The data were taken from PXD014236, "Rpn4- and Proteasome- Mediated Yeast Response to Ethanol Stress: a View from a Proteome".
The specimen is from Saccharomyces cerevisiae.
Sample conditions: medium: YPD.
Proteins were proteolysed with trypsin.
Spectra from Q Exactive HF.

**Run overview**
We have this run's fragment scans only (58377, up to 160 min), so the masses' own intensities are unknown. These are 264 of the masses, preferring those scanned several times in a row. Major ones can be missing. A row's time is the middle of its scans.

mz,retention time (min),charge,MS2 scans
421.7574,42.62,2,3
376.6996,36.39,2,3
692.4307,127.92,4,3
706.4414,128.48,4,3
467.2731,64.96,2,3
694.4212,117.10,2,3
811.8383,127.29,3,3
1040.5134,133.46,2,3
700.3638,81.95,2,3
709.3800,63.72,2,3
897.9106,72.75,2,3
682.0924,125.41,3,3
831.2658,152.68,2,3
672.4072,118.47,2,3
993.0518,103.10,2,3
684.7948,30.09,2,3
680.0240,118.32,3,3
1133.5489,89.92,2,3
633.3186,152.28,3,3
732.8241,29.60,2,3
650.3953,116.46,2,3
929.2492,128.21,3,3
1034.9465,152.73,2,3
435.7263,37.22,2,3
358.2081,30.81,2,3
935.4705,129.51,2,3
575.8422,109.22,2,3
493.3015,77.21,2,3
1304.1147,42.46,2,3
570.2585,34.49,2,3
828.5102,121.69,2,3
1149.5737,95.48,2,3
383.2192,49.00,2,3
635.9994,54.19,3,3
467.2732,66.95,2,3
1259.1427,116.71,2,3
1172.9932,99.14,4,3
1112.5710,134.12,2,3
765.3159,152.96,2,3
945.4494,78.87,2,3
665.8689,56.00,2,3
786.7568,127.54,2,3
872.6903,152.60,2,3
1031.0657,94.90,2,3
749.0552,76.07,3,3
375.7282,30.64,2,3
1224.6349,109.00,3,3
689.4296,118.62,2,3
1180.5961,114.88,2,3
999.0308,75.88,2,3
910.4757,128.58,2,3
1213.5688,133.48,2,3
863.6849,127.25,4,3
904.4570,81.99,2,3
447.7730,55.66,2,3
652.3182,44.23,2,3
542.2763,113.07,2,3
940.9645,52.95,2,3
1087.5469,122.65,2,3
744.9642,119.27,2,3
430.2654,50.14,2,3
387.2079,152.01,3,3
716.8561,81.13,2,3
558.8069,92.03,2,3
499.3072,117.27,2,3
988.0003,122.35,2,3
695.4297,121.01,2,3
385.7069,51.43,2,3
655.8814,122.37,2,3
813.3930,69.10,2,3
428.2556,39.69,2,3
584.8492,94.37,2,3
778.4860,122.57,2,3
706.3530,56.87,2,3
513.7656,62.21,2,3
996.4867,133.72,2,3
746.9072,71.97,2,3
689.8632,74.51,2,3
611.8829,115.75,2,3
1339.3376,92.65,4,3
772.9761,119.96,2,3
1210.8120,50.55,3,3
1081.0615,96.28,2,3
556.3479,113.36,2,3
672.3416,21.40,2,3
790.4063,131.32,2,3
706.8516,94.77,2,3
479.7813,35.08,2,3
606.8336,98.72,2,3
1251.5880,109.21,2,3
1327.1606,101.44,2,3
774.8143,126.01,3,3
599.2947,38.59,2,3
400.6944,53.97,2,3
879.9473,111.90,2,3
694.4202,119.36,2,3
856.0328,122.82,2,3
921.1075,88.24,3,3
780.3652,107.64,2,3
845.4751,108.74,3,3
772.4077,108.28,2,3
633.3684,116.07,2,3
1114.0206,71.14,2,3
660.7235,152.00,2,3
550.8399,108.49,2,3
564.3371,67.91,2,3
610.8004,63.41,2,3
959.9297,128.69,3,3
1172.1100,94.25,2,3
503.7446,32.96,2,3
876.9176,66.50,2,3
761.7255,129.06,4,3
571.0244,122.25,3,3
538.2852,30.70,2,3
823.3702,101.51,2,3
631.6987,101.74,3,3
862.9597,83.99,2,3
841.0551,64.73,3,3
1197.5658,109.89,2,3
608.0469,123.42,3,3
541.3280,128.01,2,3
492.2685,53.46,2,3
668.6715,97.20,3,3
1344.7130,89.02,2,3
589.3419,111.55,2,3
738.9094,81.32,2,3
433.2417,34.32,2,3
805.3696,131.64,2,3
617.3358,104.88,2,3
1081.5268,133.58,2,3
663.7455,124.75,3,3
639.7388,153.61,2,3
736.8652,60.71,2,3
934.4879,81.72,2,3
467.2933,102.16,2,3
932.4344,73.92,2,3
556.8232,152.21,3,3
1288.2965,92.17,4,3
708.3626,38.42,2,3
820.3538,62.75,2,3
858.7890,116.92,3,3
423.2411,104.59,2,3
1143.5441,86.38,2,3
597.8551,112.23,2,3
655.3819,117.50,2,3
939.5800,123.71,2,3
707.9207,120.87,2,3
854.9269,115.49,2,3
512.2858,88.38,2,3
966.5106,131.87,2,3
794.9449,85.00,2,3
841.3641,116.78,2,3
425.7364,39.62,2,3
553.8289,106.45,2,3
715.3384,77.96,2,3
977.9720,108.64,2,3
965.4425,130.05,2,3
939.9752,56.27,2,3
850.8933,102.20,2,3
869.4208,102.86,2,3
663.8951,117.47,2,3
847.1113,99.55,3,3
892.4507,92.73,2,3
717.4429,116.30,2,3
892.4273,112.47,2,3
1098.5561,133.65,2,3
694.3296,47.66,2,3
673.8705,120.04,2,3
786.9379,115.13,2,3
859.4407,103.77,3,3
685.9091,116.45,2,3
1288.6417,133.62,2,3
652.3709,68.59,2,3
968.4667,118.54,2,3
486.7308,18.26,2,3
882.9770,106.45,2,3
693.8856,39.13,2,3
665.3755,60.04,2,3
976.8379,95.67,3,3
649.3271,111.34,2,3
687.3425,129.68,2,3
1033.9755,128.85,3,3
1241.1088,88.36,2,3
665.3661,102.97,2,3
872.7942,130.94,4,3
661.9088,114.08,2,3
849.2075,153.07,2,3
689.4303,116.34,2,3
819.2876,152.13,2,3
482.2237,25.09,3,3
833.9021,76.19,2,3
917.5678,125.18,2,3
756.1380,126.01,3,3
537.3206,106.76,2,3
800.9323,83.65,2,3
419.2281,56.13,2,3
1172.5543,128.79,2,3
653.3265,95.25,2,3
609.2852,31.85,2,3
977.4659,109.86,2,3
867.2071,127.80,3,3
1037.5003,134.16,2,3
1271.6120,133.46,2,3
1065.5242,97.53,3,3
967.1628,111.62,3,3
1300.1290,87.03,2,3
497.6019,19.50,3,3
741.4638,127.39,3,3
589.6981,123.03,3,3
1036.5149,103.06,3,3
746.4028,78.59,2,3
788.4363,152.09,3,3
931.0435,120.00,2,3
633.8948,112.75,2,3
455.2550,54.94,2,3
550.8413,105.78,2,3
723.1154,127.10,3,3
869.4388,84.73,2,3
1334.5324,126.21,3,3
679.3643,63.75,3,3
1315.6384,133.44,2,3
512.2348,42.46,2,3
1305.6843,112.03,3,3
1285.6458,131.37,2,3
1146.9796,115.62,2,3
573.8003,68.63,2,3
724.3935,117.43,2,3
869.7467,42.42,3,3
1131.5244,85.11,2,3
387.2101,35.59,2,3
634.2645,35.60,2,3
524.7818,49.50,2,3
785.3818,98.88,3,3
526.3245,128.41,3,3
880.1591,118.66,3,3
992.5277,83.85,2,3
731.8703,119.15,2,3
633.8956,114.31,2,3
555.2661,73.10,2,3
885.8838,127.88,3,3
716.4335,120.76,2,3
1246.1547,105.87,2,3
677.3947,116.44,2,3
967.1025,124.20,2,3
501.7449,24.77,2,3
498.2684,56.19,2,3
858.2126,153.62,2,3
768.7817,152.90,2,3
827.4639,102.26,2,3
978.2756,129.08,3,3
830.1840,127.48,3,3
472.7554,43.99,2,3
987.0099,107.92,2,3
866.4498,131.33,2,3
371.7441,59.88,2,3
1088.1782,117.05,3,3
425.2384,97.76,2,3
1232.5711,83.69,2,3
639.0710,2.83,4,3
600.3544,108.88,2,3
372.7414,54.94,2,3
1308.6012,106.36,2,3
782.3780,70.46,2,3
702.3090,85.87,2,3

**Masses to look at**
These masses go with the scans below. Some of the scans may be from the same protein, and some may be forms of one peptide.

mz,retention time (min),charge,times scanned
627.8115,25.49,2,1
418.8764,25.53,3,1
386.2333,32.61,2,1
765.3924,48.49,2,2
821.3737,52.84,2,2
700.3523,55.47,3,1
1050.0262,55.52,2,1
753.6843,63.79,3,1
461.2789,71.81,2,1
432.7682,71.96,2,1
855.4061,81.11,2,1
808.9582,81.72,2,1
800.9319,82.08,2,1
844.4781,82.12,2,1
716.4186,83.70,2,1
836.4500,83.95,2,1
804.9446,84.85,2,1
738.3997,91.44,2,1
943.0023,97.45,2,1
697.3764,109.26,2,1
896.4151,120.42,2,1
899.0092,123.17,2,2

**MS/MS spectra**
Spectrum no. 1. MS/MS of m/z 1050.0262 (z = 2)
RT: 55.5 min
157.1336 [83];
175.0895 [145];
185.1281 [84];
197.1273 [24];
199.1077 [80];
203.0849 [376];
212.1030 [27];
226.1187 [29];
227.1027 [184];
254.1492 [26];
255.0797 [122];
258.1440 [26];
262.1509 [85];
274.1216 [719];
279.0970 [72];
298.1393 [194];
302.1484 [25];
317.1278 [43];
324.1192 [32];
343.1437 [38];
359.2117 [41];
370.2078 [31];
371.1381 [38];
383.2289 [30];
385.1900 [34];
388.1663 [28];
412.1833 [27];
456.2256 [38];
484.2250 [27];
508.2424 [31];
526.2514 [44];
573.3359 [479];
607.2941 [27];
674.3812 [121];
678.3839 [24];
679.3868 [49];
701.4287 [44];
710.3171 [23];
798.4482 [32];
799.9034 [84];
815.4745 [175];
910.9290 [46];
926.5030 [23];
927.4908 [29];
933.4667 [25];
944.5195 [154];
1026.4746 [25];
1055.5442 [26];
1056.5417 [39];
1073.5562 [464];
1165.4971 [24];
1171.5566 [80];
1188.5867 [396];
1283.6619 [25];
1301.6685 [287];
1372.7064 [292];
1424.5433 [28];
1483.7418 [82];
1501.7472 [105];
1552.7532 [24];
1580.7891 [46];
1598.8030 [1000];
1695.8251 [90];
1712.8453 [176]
Best hit: MAALNPEAIDEENKPSTLR [99%]
Matched peaks:
157.13,internal AL-CO
175.09,a2+
185.13,internal AL
199.11,internal PE-CO
203.08,b2+
212.10,internal NP
227.10,internal PE
274.12,b3+
298.14,internal PEA
370.21,internal AALN
412.18,internal NPEA
484.23,b5-NH3+
526.25,internal PEAID
573.34,y5+
701.43,y6+
710.32,b7-NH3+
798.45,y7-NH3+
799.90,y14++
815.47,y7+
926.50,y8-H2O+
927.49,y8-NH3+
944.52,y8+
1055.54,y9-H2O+
1056.54,y9-NH3+
1073.56,y9+
1171.56,y10-NH3+
1188.59,y10+
1283.66,y11-H2O+
1301.67,y11+
1372.71,y12+
1483.74,y13-H2O+
1501.75,y13+
1580.79,y14-H2O+
1598.80,y14+
1695.83,y15-NH3+
1712.85,y15+

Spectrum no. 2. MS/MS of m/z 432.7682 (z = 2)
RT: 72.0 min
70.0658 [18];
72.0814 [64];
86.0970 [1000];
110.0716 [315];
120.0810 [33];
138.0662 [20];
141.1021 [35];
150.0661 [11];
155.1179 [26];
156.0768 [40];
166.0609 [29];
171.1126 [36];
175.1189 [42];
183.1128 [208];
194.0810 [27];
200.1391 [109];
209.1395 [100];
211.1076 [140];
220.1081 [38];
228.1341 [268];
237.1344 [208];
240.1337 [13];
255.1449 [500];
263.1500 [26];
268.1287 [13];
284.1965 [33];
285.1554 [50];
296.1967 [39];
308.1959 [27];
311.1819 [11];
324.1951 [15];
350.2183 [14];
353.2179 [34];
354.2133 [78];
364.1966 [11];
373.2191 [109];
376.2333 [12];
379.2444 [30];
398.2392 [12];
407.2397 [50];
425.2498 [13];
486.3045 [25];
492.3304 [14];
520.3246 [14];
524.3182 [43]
Best hit: LNIGIVHV [99%]
Matched peaks:
72.08,imm V
86.10,imm L/I
110.07,imm H
171.11,internal IG
200.14,a2+
211.11,b2-NH3+
228.13,b2+
237.13,y2-H2O+
255.14,y2+
284.20,internal IGI
285.16,internal NIG
324.20,b3-NH3+
350.22,internal IVH
354.21,y3+
398.24,b4+
407.24,internal GIVH
524.32,y5+

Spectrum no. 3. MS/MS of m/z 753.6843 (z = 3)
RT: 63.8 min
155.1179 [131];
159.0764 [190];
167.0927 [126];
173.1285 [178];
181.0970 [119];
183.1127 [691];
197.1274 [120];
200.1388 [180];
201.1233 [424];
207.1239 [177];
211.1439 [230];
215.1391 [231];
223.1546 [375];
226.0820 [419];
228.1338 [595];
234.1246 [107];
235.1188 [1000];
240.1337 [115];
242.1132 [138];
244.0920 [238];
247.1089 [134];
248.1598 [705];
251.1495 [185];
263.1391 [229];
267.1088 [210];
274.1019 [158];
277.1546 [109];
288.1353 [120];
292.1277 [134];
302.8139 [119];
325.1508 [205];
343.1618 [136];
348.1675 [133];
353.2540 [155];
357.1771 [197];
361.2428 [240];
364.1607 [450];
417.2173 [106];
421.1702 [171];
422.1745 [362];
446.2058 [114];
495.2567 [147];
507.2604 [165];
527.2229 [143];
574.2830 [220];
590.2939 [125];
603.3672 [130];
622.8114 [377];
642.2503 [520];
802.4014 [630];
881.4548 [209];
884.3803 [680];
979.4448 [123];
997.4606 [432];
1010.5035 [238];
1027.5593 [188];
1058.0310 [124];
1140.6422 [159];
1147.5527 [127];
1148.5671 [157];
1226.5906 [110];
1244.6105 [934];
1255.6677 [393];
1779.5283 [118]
Best hit: LNENDNDSIPHEYDLELTK [99%]
Matched peaks:
200.14,a2+
228.13,b2+
248.16,y2+
357.18,b3+
361.24,y3+
364.16,internal PHE
527.22,internal PHEY
574.28,y9++
603.37,y5+
622.81,y10++
642.25,internal PHEYD
881.45,y7+
1010.50,y8+
1147.55,y9+
1226.59,y10-H2O+
1244.61,y10+

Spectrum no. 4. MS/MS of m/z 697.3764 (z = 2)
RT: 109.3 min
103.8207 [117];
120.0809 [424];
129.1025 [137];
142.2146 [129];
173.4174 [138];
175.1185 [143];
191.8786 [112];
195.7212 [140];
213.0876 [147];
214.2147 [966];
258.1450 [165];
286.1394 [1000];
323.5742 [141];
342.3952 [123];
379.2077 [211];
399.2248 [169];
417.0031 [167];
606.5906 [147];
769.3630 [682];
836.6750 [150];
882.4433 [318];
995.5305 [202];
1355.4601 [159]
Best hit: DGLIILGGFEGFR [99%]
Matched peaks:
120.08,imm F
175.12,y1+
258.15,a3+
286.14,b3+
379.21,y3+
399.22,b4+
769.36,y7+
882.44,y8+
995.53,y9+

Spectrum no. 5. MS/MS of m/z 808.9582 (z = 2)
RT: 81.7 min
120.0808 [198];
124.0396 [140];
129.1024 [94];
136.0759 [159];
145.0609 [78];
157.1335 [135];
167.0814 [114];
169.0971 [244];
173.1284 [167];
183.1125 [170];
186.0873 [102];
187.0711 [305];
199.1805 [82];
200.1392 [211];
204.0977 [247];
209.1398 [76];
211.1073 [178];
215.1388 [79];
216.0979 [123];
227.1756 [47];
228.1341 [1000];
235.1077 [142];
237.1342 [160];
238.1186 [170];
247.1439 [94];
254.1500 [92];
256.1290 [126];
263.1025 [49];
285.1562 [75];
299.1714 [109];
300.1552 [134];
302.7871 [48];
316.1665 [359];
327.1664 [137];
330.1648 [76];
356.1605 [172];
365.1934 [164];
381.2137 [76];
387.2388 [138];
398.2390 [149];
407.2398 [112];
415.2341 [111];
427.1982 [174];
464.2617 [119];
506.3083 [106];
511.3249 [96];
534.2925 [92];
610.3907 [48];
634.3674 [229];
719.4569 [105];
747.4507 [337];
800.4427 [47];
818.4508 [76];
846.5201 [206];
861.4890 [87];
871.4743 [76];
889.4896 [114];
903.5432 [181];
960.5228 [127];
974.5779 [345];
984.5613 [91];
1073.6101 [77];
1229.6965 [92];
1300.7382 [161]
Best hit: LNIGIVHVGAPSAALNA [99%]
Matched peaks:
186.09,y2-H2O+
187.07,y2-NH3+
200.14,a2+
204.10,y2+
211.11,b2-NH3+
228.13,b2+
238.12,internal APS-H2O
256.13,internal APS
285.16,internal NIG
299.17,y3-H2O+
300.16,y3-NH3+
327.17,internal APSA
365.19,internal HVGA
381.21,b4-NH3+
398.24,b4+
407.24,internal GIVH
511.32,b5+
610.39,b6+
719.46,a7+
747.45,b7+
800.44,parent-NH3++
846.52,b8+
903.54,b9+
974.58,b10+
1229.70,b13+
1300.74,b14+

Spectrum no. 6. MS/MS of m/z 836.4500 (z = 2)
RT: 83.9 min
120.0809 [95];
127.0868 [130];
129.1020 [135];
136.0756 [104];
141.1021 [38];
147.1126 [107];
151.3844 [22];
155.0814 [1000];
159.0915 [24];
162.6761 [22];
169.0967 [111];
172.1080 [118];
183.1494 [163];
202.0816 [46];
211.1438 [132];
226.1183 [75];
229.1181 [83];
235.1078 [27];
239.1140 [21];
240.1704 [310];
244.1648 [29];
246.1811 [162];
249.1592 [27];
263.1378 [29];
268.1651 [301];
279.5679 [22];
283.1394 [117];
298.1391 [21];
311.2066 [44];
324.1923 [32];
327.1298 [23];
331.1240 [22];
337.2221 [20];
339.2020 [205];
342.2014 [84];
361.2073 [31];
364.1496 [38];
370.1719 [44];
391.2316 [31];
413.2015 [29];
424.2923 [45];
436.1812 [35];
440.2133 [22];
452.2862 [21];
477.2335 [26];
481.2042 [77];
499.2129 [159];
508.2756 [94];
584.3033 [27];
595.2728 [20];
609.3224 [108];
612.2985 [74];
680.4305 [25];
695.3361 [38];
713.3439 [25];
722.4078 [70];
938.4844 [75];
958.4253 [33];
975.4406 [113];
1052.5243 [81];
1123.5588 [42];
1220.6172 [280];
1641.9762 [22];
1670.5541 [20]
Best hit: ALPGIPANSELTFDVK [98%]
Matched peaks:
120.08,imm F
129.10,y1-H2O+
147.11,y1+
246.18,y2+
268.17,internal LPG
283.14,internal PAN
311.21,a4+
331.12,internal NSE
339.20,b4+
361.21,y3+
364.15,internal TFD
370.17,internal PANS
424.29,a5+
452.29,b5+
477.23,internal LTFD
499.21,internal PANSE
508.28,y4+
609.32,y5+
612.30,internal PANSEL
722.41,y6+
938.48,y8+
1052.52,y9+
1123.56,y10+
1220.62,y11+

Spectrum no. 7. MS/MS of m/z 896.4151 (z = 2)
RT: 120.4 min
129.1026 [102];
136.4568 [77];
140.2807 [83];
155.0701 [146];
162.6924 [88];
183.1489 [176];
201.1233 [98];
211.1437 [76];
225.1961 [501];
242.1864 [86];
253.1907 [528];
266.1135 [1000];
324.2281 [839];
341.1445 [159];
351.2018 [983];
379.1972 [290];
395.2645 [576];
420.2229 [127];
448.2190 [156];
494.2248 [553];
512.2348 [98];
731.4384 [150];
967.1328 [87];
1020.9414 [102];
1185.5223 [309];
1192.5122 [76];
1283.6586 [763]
Best hit: [-17.0265]-QGPLDIPENFWDYSK [90%]
Matched peaks:
129.10,y1-H2O+
266.11,b3+
341.14,internal PEN
351.20,a4+
379.20,b4+
494.22,b5+
512.23,y4+
1185.52,y9+

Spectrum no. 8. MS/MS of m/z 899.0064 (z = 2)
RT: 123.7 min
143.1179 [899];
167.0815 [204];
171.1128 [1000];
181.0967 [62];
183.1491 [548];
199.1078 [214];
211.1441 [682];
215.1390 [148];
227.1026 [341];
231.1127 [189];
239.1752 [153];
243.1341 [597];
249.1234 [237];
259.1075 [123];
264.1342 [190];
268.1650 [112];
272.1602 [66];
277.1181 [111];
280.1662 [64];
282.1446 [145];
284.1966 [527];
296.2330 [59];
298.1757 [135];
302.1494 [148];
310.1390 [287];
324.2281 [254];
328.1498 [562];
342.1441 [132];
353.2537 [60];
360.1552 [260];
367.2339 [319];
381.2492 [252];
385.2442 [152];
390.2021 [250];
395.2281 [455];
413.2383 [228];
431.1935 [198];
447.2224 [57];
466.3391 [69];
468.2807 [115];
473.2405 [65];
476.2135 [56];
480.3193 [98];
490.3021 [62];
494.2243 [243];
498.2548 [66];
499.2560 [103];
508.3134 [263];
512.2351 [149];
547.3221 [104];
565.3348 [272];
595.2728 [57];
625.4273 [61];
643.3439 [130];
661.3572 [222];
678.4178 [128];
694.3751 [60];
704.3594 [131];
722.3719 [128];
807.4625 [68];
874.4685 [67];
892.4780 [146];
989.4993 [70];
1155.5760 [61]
Best hit: AVLEFTPETPSPLIGIL [55%]
Matched peaks:
143.12,a2+
171.11,b2+
264.13,internal PSP-H2O
280.17,internal SPL-H2O
282.14,internal PSP
284.20,b3+
298.18,internal SPL
310.14,internal TPE-H2O
324.23,internal PLI
328.15,internal TPE
381.25,internal PLIG
385.24,a4+
390.20,internal LEF
395.23,b4-H2O+
413.24,b4+
508.31,internal PSPLI
512.24,internal PETPS
565.33,internal PSPLIG
625.43,y6+
643.34,b6-H2O+
661.36,b6+

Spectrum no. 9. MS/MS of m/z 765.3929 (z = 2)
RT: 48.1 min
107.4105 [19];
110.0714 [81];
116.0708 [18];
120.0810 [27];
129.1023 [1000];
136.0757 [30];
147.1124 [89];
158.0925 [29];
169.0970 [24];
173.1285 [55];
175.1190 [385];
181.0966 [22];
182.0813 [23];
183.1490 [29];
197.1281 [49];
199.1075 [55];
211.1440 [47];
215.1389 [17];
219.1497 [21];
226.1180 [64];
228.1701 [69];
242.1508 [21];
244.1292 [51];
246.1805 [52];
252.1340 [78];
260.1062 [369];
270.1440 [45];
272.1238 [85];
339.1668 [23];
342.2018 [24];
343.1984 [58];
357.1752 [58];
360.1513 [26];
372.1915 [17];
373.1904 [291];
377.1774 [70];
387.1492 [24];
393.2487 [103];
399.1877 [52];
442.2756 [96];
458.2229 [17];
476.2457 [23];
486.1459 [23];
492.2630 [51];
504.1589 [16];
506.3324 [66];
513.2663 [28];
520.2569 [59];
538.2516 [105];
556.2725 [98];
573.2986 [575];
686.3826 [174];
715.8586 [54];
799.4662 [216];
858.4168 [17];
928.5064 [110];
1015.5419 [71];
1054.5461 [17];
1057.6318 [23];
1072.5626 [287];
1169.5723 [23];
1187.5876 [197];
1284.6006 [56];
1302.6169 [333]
Best hit: VKDDGSELLPVSDR [99%]
Matched peaks:
158.09,y1-NH3+
175.12,y1+
197.13,internal PV
211.14,b2-NH3+
228.17,b2+
244.13,internal KD
343.20,b3+
360.15,y3-NH3+
377.18,y3+
399.19,internal PVSD
458.22,b4+
476.25,y4+
556.27,y5-NH3+
573.30,y5+
686.38,y6+
715.86,y13++
799.47,y7+
928.51,y8+
1015.54,y9+
1054.55,b10+
1072.56,y10+
1169.57,y11-H2O+
1187.59,y11+
1284.60,y12-H2O+
1302.62,y12+

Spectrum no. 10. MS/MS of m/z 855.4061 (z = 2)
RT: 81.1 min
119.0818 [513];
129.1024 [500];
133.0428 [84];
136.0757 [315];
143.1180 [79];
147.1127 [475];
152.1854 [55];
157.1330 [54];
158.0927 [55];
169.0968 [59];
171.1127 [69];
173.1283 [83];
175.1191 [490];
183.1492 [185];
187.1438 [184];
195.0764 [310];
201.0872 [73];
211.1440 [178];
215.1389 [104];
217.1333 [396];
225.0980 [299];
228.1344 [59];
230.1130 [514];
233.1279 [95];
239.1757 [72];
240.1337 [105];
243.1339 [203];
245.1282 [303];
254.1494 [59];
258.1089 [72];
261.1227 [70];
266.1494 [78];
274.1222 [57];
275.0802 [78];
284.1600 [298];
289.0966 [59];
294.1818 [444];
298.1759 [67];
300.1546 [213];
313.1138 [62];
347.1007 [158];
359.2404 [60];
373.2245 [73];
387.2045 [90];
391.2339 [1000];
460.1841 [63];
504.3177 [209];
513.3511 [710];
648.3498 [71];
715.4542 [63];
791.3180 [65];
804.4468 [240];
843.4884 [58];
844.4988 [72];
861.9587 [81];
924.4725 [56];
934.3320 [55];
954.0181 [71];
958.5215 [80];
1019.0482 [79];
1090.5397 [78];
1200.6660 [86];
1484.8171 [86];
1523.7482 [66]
Best hit: TQENC[+57.0215]GELC[+57.0215]LLPFK isolated at M+1 [60%]
Matched peaks:
129.10,y1-H2O+
133.04,imm C(cam)
147.11,y1+
230.11,b2+
294.18,y2+
300.15,internal GEL
347.10,internal C[+57.0215]GE
373.22,y3-H2O+
387.20,internal LC[+57.0215]L
391.23,y3+
460.18,internal C[+57.0215]GEL
504.32,y4+

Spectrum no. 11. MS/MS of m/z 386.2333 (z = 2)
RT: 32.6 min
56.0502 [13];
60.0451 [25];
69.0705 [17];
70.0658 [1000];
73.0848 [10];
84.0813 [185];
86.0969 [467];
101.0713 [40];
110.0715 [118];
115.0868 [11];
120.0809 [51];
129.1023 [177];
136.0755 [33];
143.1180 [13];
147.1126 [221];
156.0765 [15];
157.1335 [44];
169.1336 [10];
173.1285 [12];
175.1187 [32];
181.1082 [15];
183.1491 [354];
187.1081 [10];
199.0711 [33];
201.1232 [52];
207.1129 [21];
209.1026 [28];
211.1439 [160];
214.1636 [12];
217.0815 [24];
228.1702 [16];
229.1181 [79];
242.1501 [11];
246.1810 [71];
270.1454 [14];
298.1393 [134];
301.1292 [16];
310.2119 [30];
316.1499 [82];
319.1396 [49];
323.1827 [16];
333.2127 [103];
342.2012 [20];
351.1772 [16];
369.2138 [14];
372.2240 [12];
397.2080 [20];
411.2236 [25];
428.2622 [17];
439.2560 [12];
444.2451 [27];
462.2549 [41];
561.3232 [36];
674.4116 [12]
Best hit: PLVESVK [99%]
Matched peaks:
60.05,imm S
70.07,imm P
84.08,imm K-NH3
86.10,imm L/I
129.10,y1-H2O+
147.11,y1+
183.15,a2+
187.11,internal SV
199.07,internal ES-H2O
201.12,internal VE-CO
211.14,b2+
217.08,internal ES
228.17,y2-H2O+
229.12,internal VE
246.18,y2+
298.14,internal VES-H2O
310.21,b3+
316.15,internal VES
333.21,y3+
342.20,internal LVE
439.26,b4+
444.25,y4-H2O+
462.25,y4+
561.32,y5+
674.41,y6+

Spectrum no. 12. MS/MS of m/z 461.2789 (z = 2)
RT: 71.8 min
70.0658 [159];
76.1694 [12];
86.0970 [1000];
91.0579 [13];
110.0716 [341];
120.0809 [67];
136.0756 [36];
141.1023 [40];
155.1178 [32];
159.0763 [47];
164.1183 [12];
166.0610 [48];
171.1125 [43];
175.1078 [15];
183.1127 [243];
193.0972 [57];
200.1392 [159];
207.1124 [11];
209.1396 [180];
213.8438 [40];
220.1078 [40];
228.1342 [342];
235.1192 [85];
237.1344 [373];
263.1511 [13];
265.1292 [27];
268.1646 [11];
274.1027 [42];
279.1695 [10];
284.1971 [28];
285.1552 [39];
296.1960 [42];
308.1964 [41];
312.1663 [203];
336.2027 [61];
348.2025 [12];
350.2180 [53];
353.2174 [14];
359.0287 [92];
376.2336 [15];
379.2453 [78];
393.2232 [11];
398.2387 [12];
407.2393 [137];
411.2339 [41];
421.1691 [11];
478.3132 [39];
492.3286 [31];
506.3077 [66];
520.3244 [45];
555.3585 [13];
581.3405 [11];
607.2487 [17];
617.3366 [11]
Compared with scan 2, the neutral mass is about 57.02 Da heavier. Shared peaks include that scan's b2+ and b4+. Moved by the same mass: that scan's y2+ to 312.17 (y3+ here), y3+ to 411.23 (y4+ here), y5+ to 581.34 (y6+ here).
Best hit: LNIGIVHVG [99%]
Matched peaks:
86.10,imm L/I
110.07,imm H
171.11,internal IG
175.11,y2+
200.14,a2+
209.14,internal VH-CO
228.13,b2+
237.13,internal VH
284.20,internal IGI
285.16,internal NIG
312.17,y3+
336.20,internal VHV
350.22,internal IVH
393.22,y4-H2O+
398.24,b4+
407.24,internal GIVH
411.23,y4+
581.34,y6+

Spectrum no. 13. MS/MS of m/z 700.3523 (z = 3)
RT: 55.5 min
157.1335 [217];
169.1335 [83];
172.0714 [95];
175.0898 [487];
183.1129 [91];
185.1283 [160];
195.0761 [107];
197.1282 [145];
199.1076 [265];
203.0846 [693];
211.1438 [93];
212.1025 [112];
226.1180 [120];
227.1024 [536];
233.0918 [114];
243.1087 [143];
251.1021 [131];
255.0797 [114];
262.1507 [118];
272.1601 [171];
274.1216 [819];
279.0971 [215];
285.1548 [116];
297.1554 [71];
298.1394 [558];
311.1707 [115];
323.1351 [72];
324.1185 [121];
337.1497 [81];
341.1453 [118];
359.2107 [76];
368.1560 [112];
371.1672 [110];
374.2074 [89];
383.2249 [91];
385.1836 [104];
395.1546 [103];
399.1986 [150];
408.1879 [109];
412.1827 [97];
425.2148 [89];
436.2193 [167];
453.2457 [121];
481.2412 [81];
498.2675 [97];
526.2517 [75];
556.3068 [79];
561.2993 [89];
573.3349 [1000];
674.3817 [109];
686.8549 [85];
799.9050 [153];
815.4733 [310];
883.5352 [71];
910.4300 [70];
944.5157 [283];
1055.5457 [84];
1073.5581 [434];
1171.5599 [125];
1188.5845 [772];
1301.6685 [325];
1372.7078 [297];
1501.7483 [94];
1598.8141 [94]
Same neutral mass as scan 1, in a different charge state and at about the same time. The peaks in common include that scan's y8+, y9+, y10+, y11+, y12+, y13+, y14+ and y14++.
Best hit: MAALNPEAIDEENKPSTLR [99%]
Matched peaks:
157.13,internal AL-CO
175.09,a2+
185.13,internal AL
199.11,internal PE-CO
203.08,b2+
212.10,internal NP
227.10,internal PE
274.12,b3+
298.14,internal PEA
323.14,internal NPE-H2O
341.15,internal NPE
412.18,internal NPEA
526.25,internal PEAID
556.31,y5-NH3+
573.33,y5+
686.85,y12++
799.91,y14++
815.47,y7+
944.52,y8+
1055.55,y9-H2O+
1073.56,y9+
1171.56,y10-NH3+
1188.58,y10+
1301.67,y11+
1372.71,y12+
1501.75,y13+
1598.81,y14+

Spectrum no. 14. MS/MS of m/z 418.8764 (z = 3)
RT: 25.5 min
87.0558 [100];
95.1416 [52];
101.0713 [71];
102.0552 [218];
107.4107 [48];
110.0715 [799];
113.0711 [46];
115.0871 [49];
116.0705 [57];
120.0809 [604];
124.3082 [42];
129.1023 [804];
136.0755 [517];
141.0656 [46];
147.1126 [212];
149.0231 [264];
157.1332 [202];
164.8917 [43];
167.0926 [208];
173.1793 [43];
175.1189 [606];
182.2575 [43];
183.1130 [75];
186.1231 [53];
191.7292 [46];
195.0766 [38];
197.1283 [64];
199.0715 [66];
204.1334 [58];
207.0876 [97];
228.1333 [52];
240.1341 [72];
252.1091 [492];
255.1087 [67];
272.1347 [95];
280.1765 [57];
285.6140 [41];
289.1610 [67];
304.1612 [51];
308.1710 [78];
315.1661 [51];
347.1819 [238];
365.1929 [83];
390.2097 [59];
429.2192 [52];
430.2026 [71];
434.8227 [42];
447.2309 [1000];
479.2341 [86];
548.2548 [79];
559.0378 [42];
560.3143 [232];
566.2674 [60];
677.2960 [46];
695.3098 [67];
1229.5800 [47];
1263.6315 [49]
Best hit: HNLGGSEIGTNR [99%]
Matched peaks:
87.06,imm N
102.06,imm E
110.07,imm H
175.12,y1+
228.13,internal NL
252.11,b2+
272.13,y2-NH3+
289.16,y2+
315.17,internal LGGS
347.18,b3-H2O+
365.19,b3+
390.21,y3+
429.22,y4-H2O+
430.20,y4-NH3+
447.23,y4+
479.23,b5+
548.25,b6-H2O+
560.31,y5+
566.27,b6+
677.30,b7-H2O+
695.31,b7+

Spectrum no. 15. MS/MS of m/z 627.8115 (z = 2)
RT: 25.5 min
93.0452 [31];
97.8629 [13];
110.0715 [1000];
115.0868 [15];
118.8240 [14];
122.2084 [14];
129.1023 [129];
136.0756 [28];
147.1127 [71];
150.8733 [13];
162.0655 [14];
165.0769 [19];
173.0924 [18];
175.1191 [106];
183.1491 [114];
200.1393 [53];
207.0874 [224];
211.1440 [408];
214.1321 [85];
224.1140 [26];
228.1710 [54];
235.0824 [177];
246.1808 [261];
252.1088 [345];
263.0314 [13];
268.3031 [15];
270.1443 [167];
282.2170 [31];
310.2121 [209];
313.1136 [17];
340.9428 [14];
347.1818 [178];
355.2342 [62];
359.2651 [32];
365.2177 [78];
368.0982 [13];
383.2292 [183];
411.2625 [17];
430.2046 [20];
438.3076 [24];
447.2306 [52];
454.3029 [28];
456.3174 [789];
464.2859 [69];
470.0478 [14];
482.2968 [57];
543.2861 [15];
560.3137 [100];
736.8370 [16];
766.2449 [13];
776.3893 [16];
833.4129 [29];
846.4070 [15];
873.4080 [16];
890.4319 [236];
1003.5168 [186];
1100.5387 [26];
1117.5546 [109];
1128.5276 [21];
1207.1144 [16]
The same neutral mass as scan 14, in a different charge state and at about the same time. Shared peaks include that scan's b2+, y1+, y4+ and y5+.
Best hit: HNLGGSEIGTNR [99%]
Matched peaks:
110.07,imm H
175.12,y1+
224.11,a2+
235.08,b2-NH3+
252.11,b2+
347.18,b3-H2O+
430.20,y4-NH3+
447.23,y4+
543.29,y5-NH3+
560.31,y5+
776.39,y7+
833.41,y8+
873.41,y9-NH3+
890.43,y9+
1003.52,y10+
1100.54,y11-NH3+
1117.55,y11+

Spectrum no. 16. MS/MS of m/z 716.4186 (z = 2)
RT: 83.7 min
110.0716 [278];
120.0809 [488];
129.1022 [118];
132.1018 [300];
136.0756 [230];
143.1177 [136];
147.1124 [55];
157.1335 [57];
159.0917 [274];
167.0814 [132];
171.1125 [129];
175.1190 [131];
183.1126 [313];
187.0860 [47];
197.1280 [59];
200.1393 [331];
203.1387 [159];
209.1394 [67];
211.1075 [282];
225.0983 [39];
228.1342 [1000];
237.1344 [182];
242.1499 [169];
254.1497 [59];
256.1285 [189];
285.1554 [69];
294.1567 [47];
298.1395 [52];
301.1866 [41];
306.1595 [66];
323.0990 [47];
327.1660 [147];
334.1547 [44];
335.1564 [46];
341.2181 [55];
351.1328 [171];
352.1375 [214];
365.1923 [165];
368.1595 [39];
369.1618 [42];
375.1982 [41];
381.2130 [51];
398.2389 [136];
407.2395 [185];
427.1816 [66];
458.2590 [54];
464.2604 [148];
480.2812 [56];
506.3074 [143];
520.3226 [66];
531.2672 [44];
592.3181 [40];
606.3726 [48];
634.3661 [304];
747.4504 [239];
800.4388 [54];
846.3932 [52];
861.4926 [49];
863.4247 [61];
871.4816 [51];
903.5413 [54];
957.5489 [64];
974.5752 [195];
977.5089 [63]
Compared with scan 5, the neutral mass is about 185.08 Da lighter. Shared peaks include that scan's b2+, b4+, b7+, b9+ and b10+.
Best hit: LNIGIVHVGAPSAAL [99%]
Matched peaks:
110.07,imm H
132.10,y1+
200.14,a2+
203.14,y2+
211.11,b2-NH3+
228.13,b2+
256.13,internal APS
285.16,internal NIG
294.16,internal HVG
327.17,internal APSA
341.22,b3+
365.19,internal HVGA
381.21,b4-NH3+
398.24,b4+
407.24,internal GIVH
458.26,y5+
747.45,b7+
903.54,b9+
957.55,b10-NH3+
974.58,b10+

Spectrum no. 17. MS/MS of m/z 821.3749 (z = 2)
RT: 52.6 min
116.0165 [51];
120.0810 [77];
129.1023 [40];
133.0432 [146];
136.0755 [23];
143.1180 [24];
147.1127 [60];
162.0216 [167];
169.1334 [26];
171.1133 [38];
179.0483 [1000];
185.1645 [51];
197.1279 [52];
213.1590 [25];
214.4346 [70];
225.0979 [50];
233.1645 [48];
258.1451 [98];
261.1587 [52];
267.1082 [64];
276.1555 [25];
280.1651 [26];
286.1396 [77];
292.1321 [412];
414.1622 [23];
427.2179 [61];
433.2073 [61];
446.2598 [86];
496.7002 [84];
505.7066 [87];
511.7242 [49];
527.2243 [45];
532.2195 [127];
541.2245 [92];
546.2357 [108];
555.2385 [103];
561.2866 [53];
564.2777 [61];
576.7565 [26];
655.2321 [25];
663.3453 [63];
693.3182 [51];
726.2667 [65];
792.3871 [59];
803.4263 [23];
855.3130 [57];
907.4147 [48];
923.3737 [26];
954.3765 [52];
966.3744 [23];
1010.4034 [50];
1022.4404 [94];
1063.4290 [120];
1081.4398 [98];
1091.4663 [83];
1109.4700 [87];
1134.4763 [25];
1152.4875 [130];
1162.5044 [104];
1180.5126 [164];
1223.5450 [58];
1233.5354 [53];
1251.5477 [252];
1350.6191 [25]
Best hit: VPTVEHEDDSAAVIC[+57.0215] [99%]
Matched peaks:
133.04,imm C(cam)
143.12,internal AV-CO
169.13,a2+
171.11,internal AV
179.05,y1+
185.16,internal VI-CO
197.13,b2+
213.16,internal VI
267.11,internal EH
280.17,b3-H2O+
292.13,y2+
427.22,internal PTVE
511.72,b9++
546.24,b10-H2O++
555.24,b10++
564.28,internal PTVEH
663.35,b6+
693.32,internal PTVEHE
792.39,b7+
907.41,b8+
1022.44,b9+
1091.47,b10-H2O+
1109.47,b10+
1162.50,b11-H2O+
1180.51,b11+
1223.55,a12+
1233.54,b12-H2O+
1251.55,b12+
1350.62,b13+

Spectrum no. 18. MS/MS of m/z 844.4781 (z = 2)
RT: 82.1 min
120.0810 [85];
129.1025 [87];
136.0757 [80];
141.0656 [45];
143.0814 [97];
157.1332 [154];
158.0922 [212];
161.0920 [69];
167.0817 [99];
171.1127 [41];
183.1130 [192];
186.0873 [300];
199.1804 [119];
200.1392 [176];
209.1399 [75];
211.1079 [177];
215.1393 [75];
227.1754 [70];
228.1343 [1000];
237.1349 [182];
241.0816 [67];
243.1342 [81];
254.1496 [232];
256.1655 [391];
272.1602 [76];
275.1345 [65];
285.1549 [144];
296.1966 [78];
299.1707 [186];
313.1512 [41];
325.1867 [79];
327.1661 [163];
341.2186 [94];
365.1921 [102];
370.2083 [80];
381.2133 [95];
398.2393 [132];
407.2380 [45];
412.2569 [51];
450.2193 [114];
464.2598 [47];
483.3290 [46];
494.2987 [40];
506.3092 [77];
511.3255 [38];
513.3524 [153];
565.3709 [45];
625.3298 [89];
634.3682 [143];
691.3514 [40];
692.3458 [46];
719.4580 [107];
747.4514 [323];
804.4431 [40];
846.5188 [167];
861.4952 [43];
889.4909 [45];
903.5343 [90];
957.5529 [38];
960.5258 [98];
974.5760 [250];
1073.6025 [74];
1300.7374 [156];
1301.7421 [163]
Compared with scan 5, the neutral mass is about 71.04 Da heavier. Recurring here: scan 5's b2+, b4+, b5+, b7+, b8+, b9+, b10+ and b14+. Moved by the same mass: that scan's y2+ to 275.13 (y3+ here).
Best hit: LNIGIVHVGAPSAALNAA [99%]
Matched peaks:
143.08,y2-H2O+
161.09,y2+
200.14,a2+
211.11,b2-NH3+
228.13,b2+
256.17,internal AAL
275.13,y3+
285.15,internal NIG
299.17,internal ALN
313.15,internal GAPS
325.19,internal VGAP
327.17,internal APSA
341.22,b3+
365.19,internal HVGA
370.21,y4-H2O+
381.21,b4-NH3+
398.24,b4+
407.24,internal GIVH
483.33,a5+
494.30,b5-NH3+
511.33,b5+
719.46,a7+
747.45,b7+
846.52,b8+
903.53,b9+
957.55,b10-NH3+
974.58,b10+
1300.74,b14+
1301.74,b14+ 13C

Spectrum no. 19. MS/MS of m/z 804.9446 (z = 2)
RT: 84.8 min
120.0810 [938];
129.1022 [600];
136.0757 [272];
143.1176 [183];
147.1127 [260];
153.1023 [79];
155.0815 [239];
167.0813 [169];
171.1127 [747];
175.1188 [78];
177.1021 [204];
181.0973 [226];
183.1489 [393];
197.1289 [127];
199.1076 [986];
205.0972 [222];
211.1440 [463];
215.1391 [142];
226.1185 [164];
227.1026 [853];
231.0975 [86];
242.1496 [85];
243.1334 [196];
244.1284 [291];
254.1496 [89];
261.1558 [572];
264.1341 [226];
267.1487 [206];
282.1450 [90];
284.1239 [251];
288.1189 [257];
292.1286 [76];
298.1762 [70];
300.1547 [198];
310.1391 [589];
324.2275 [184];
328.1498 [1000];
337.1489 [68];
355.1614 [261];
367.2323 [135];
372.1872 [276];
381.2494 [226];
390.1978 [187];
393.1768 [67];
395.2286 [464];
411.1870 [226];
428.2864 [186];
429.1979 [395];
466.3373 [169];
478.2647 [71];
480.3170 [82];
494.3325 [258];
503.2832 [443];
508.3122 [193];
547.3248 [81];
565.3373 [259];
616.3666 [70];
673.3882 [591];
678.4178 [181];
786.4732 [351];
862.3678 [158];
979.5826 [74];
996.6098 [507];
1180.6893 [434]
Best hit: TPETPSPLIGILENK [99%]
Matched peaks:
129.10,y1-H2O+
147.11,y1+
171.11,a2+
181.10,b2-H2O+
183.15,internal PL-CO
199.11,b2+
211.14,internal PL
215.14,internal LE-CO
227.10,internal PE
231.10,internal ET
243.13,internal LE
244.13,y2-NH3+
261.16,y2+
264.13,internal PSP-H2O
282.15,internal PSP
298.18,internal SPL
300.15,a3+
310.14,b3-H2O+
324.23,internal PLI
328.15,b3+
372.19,y3-H2O+
381.25,internal PLIG
390.20,y3+
395.23,internal PSPL
411.19,b4-H2O+
429.20,b4+
494.33,internal PLIGI
503.28,y4+
508.31,internal PSPLI
565.34,internal PSPLIG
616.37,y5+
673.39,y6+
786.47,y7+
979.58,y9-NH3+
996.61,y9+
1180.69,y11+

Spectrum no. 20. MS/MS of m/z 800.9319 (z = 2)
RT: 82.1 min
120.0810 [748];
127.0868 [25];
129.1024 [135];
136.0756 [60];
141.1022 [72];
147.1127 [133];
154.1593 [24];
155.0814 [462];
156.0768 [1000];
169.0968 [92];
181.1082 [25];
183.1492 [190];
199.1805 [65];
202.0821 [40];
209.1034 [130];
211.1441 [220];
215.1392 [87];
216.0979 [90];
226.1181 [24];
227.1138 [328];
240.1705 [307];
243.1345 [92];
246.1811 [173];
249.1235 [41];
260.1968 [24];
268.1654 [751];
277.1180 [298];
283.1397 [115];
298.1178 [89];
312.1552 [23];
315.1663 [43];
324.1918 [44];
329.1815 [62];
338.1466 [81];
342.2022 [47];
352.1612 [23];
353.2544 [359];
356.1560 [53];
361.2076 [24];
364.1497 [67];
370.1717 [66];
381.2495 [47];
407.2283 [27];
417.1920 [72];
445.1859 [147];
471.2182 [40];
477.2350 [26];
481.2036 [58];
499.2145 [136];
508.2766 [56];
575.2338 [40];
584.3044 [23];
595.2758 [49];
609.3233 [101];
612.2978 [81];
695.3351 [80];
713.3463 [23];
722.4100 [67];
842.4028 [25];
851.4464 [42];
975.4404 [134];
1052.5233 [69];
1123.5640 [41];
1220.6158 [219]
Relative to scan 6, this peptide measures about 71.04 Da lighter. Shared peaks include that scan's y2+, y3+, y4+, y5+, y6+, y9+, y10+ and y11+. Shifted by that mass: scan 6's b4+ to 268.17 (b3+ here), b5+ to 381.25 (b4+ here).
Best hit: LPGIPANSELTFDVK [99%]
Matched peaks:
120.08,imm F
129.10,y1-H2O+
147.11,y1+
183.15,a2+
211.14,b2+
240.17,a3+
246.18,y2+
268.17,b3+
283.14,internal PAN
353.25,a4+
361.21,y3+
364.15,internal TFD
370.17,internal PANS
381.25,b4+
477.24,internal LTFD
499.21,internal PANSE
508.28,y4+
609.32,y5+
612.30,internal PANSEL
722.41,y6+
851.45,y7+
1052.52,y9+
1123.56,y10+
1220.62,y11+

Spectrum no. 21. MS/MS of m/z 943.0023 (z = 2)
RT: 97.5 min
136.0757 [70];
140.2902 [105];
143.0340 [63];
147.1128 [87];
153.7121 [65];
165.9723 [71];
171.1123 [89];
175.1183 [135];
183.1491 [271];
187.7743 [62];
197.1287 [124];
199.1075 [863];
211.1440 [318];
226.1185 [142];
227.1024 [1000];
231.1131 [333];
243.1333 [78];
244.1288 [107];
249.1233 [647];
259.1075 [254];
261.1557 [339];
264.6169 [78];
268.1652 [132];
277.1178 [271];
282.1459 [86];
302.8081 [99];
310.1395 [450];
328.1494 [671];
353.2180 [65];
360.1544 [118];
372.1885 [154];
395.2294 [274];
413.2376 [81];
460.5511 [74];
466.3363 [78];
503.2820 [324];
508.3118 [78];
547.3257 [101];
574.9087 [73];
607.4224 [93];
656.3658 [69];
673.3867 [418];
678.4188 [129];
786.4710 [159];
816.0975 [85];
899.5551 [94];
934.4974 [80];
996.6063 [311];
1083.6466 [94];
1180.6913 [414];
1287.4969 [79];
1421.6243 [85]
Compared with scan 19, this peptide measures about 276.12 Da heavier. The peaks in common include that scan's y1+, y2+, y4+, y6+, y7+, y9+ and y11+.
Best hit: EFTPETPSPLIGILENK [99%]
Matched peaks:
147.11,y1+
244.13,y2-NH3+
249.12,a2+
259.11,b2-H2O+
261.16,y2+
277.12,b2+
282.15,internal PSP
310.14,internal TPE-H2O
328.15,internal TPE
360.15,b3-H2O+
372.19,y3-H2O+
395.23,internal PSPL
413.24,internal GILE
503.28,y4+
508.31,internal PSPLI
656.37,y6-NH3+
673.39,y6+
786.47,y7+
899.56,y8+
996.61,y9+
1083.65,y10+
1180.69,y11+

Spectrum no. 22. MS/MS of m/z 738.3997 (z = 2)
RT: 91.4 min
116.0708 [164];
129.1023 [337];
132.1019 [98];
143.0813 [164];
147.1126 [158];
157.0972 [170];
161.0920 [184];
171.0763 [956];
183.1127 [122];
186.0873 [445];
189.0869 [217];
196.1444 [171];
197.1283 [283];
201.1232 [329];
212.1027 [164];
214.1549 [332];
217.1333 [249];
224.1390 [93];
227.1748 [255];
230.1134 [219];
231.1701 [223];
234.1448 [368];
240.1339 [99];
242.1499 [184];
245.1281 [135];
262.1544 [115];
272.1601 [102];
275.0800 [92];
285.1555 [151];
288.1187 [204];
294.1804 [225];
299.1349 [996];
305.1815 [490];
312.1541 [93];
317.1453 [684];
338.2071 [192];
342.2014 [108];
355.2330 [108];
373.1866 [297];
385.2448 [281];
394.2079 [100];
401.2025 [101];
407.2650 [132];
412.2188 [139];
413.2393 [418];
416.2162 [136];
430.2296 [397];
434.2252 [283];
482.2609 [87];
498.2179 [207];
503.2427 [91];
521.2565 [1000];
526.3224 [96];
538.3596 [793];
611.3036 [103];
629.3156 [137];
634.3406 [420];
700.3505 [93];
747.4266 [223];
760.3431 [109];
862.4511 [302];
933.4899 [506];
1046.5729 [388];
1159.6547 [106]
Best hit: STQLLADIISEASK [99%]
Matched peaks:
129.10,y1-H2O+
147.11,y1+
161.09,a2+
171.08,b2-H2O+
183.11,internal IS-H2O
189.09,b2+
201.12,internal IS
212.10,internal TQ-H2O
214.15,internal QL-CO
227.17,internal LL
230.11,internal TQ
234.14,y2+
242.15,internal QL
288.12,internal SEA
299.13,b3-H2O+
305.18,y3+
317.15,b3+
342.20,internal DII
355.23,internal QLL
401.20,internal ISEA
412.22,b4-H2O+
413.24,internal LLAD
416.22,y4-H2O+
430.23,b4+
434.23,y4+
503.24,y5-H2O+
521.26,y5+
634.34,y6+
747.43,y7+
862.45,y8+
933.49,y9+
1046.57,y10+
1159.65,y11+

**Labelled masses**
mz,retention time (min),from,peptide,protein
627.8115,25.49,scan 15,HNLGGSEIGTNR,PFK1
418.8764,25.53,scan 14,HNLGGSEIGTNR,PFK1
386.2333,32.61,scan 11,PLVESVK,PFK1
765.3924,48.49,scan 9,VKDDGSELLPVSDR,PFK1
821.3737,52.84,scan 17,VPTVEHEDDSAAVIC[+57.0215],PFK1
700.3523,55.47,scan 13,MAALNPEAIDEENKPSTLR,FPR3
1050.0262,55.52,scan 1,MAALNPEAIDEENKPSTLR,FPR3
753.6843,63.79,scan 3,LNENDNDSIPHEYDLELTK,TFG2
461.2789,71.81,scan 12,LNIGIVHVG,PFK1
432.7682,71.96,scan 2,LNIGIVHV,PFK1
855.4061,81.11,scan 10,TQENC[+57.0215]GELC[+57.0215]LLPFK isolated at M+1 (uncertain),"YNL035C, if the peptide is right"
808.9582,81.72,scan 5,LNIGIVHVGAPSAALNA,PFK1
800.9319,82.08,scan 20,LPGIPANSELTFDVK,FPR3 (or a close relative)
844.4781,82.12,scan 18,LNIGIVHVGAPSAALNAA,PFK1
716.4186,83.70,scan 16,LNIGIVHVGAPSAAL,PFK1
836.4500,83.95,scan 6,ALPGIPANSELTFDVK,FPR3 (or a close relative)
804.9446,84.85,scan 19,TPETPSPLIGILENK,PFK1
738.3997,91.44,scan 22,STQLLADIISEASK,PFK1
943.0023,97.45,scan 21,EFTPETPSPLIGILENK,PFK1
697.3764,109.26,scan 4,DGLIILGGFEGFR,PFK1
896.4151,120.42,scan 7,[-17.0265]-QGPLDIPENFWDYSK,YNL035C
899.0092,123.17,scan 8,AVLEFTPETPSPLIGIL (uncertain),"PFK1, if the peptide is right"

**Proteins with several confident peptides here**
- Scans 1, 6, 13 and 20: 3 peptides of Peptidyl-prolyl cis-trans isomerase (FPR3, P38911). These scans cover residues 35-53 and 390-405 of its 411 residues. 2 of the peptides could also come from a close relative.
- Scans 2, 4, 5, 9, 11, 12, 14, 15, 16, 17, 18, 19, 21 and 22: 13 peptides of ATP-dependent 6-phosphofructokinase subunit alpha (PFK1, P16861). These scans cover residues 516-532, 537-543, 580-611, 654-665, 685-697, 834-847 and 914-928 of its 987 residues. Scan 8 may belong here too.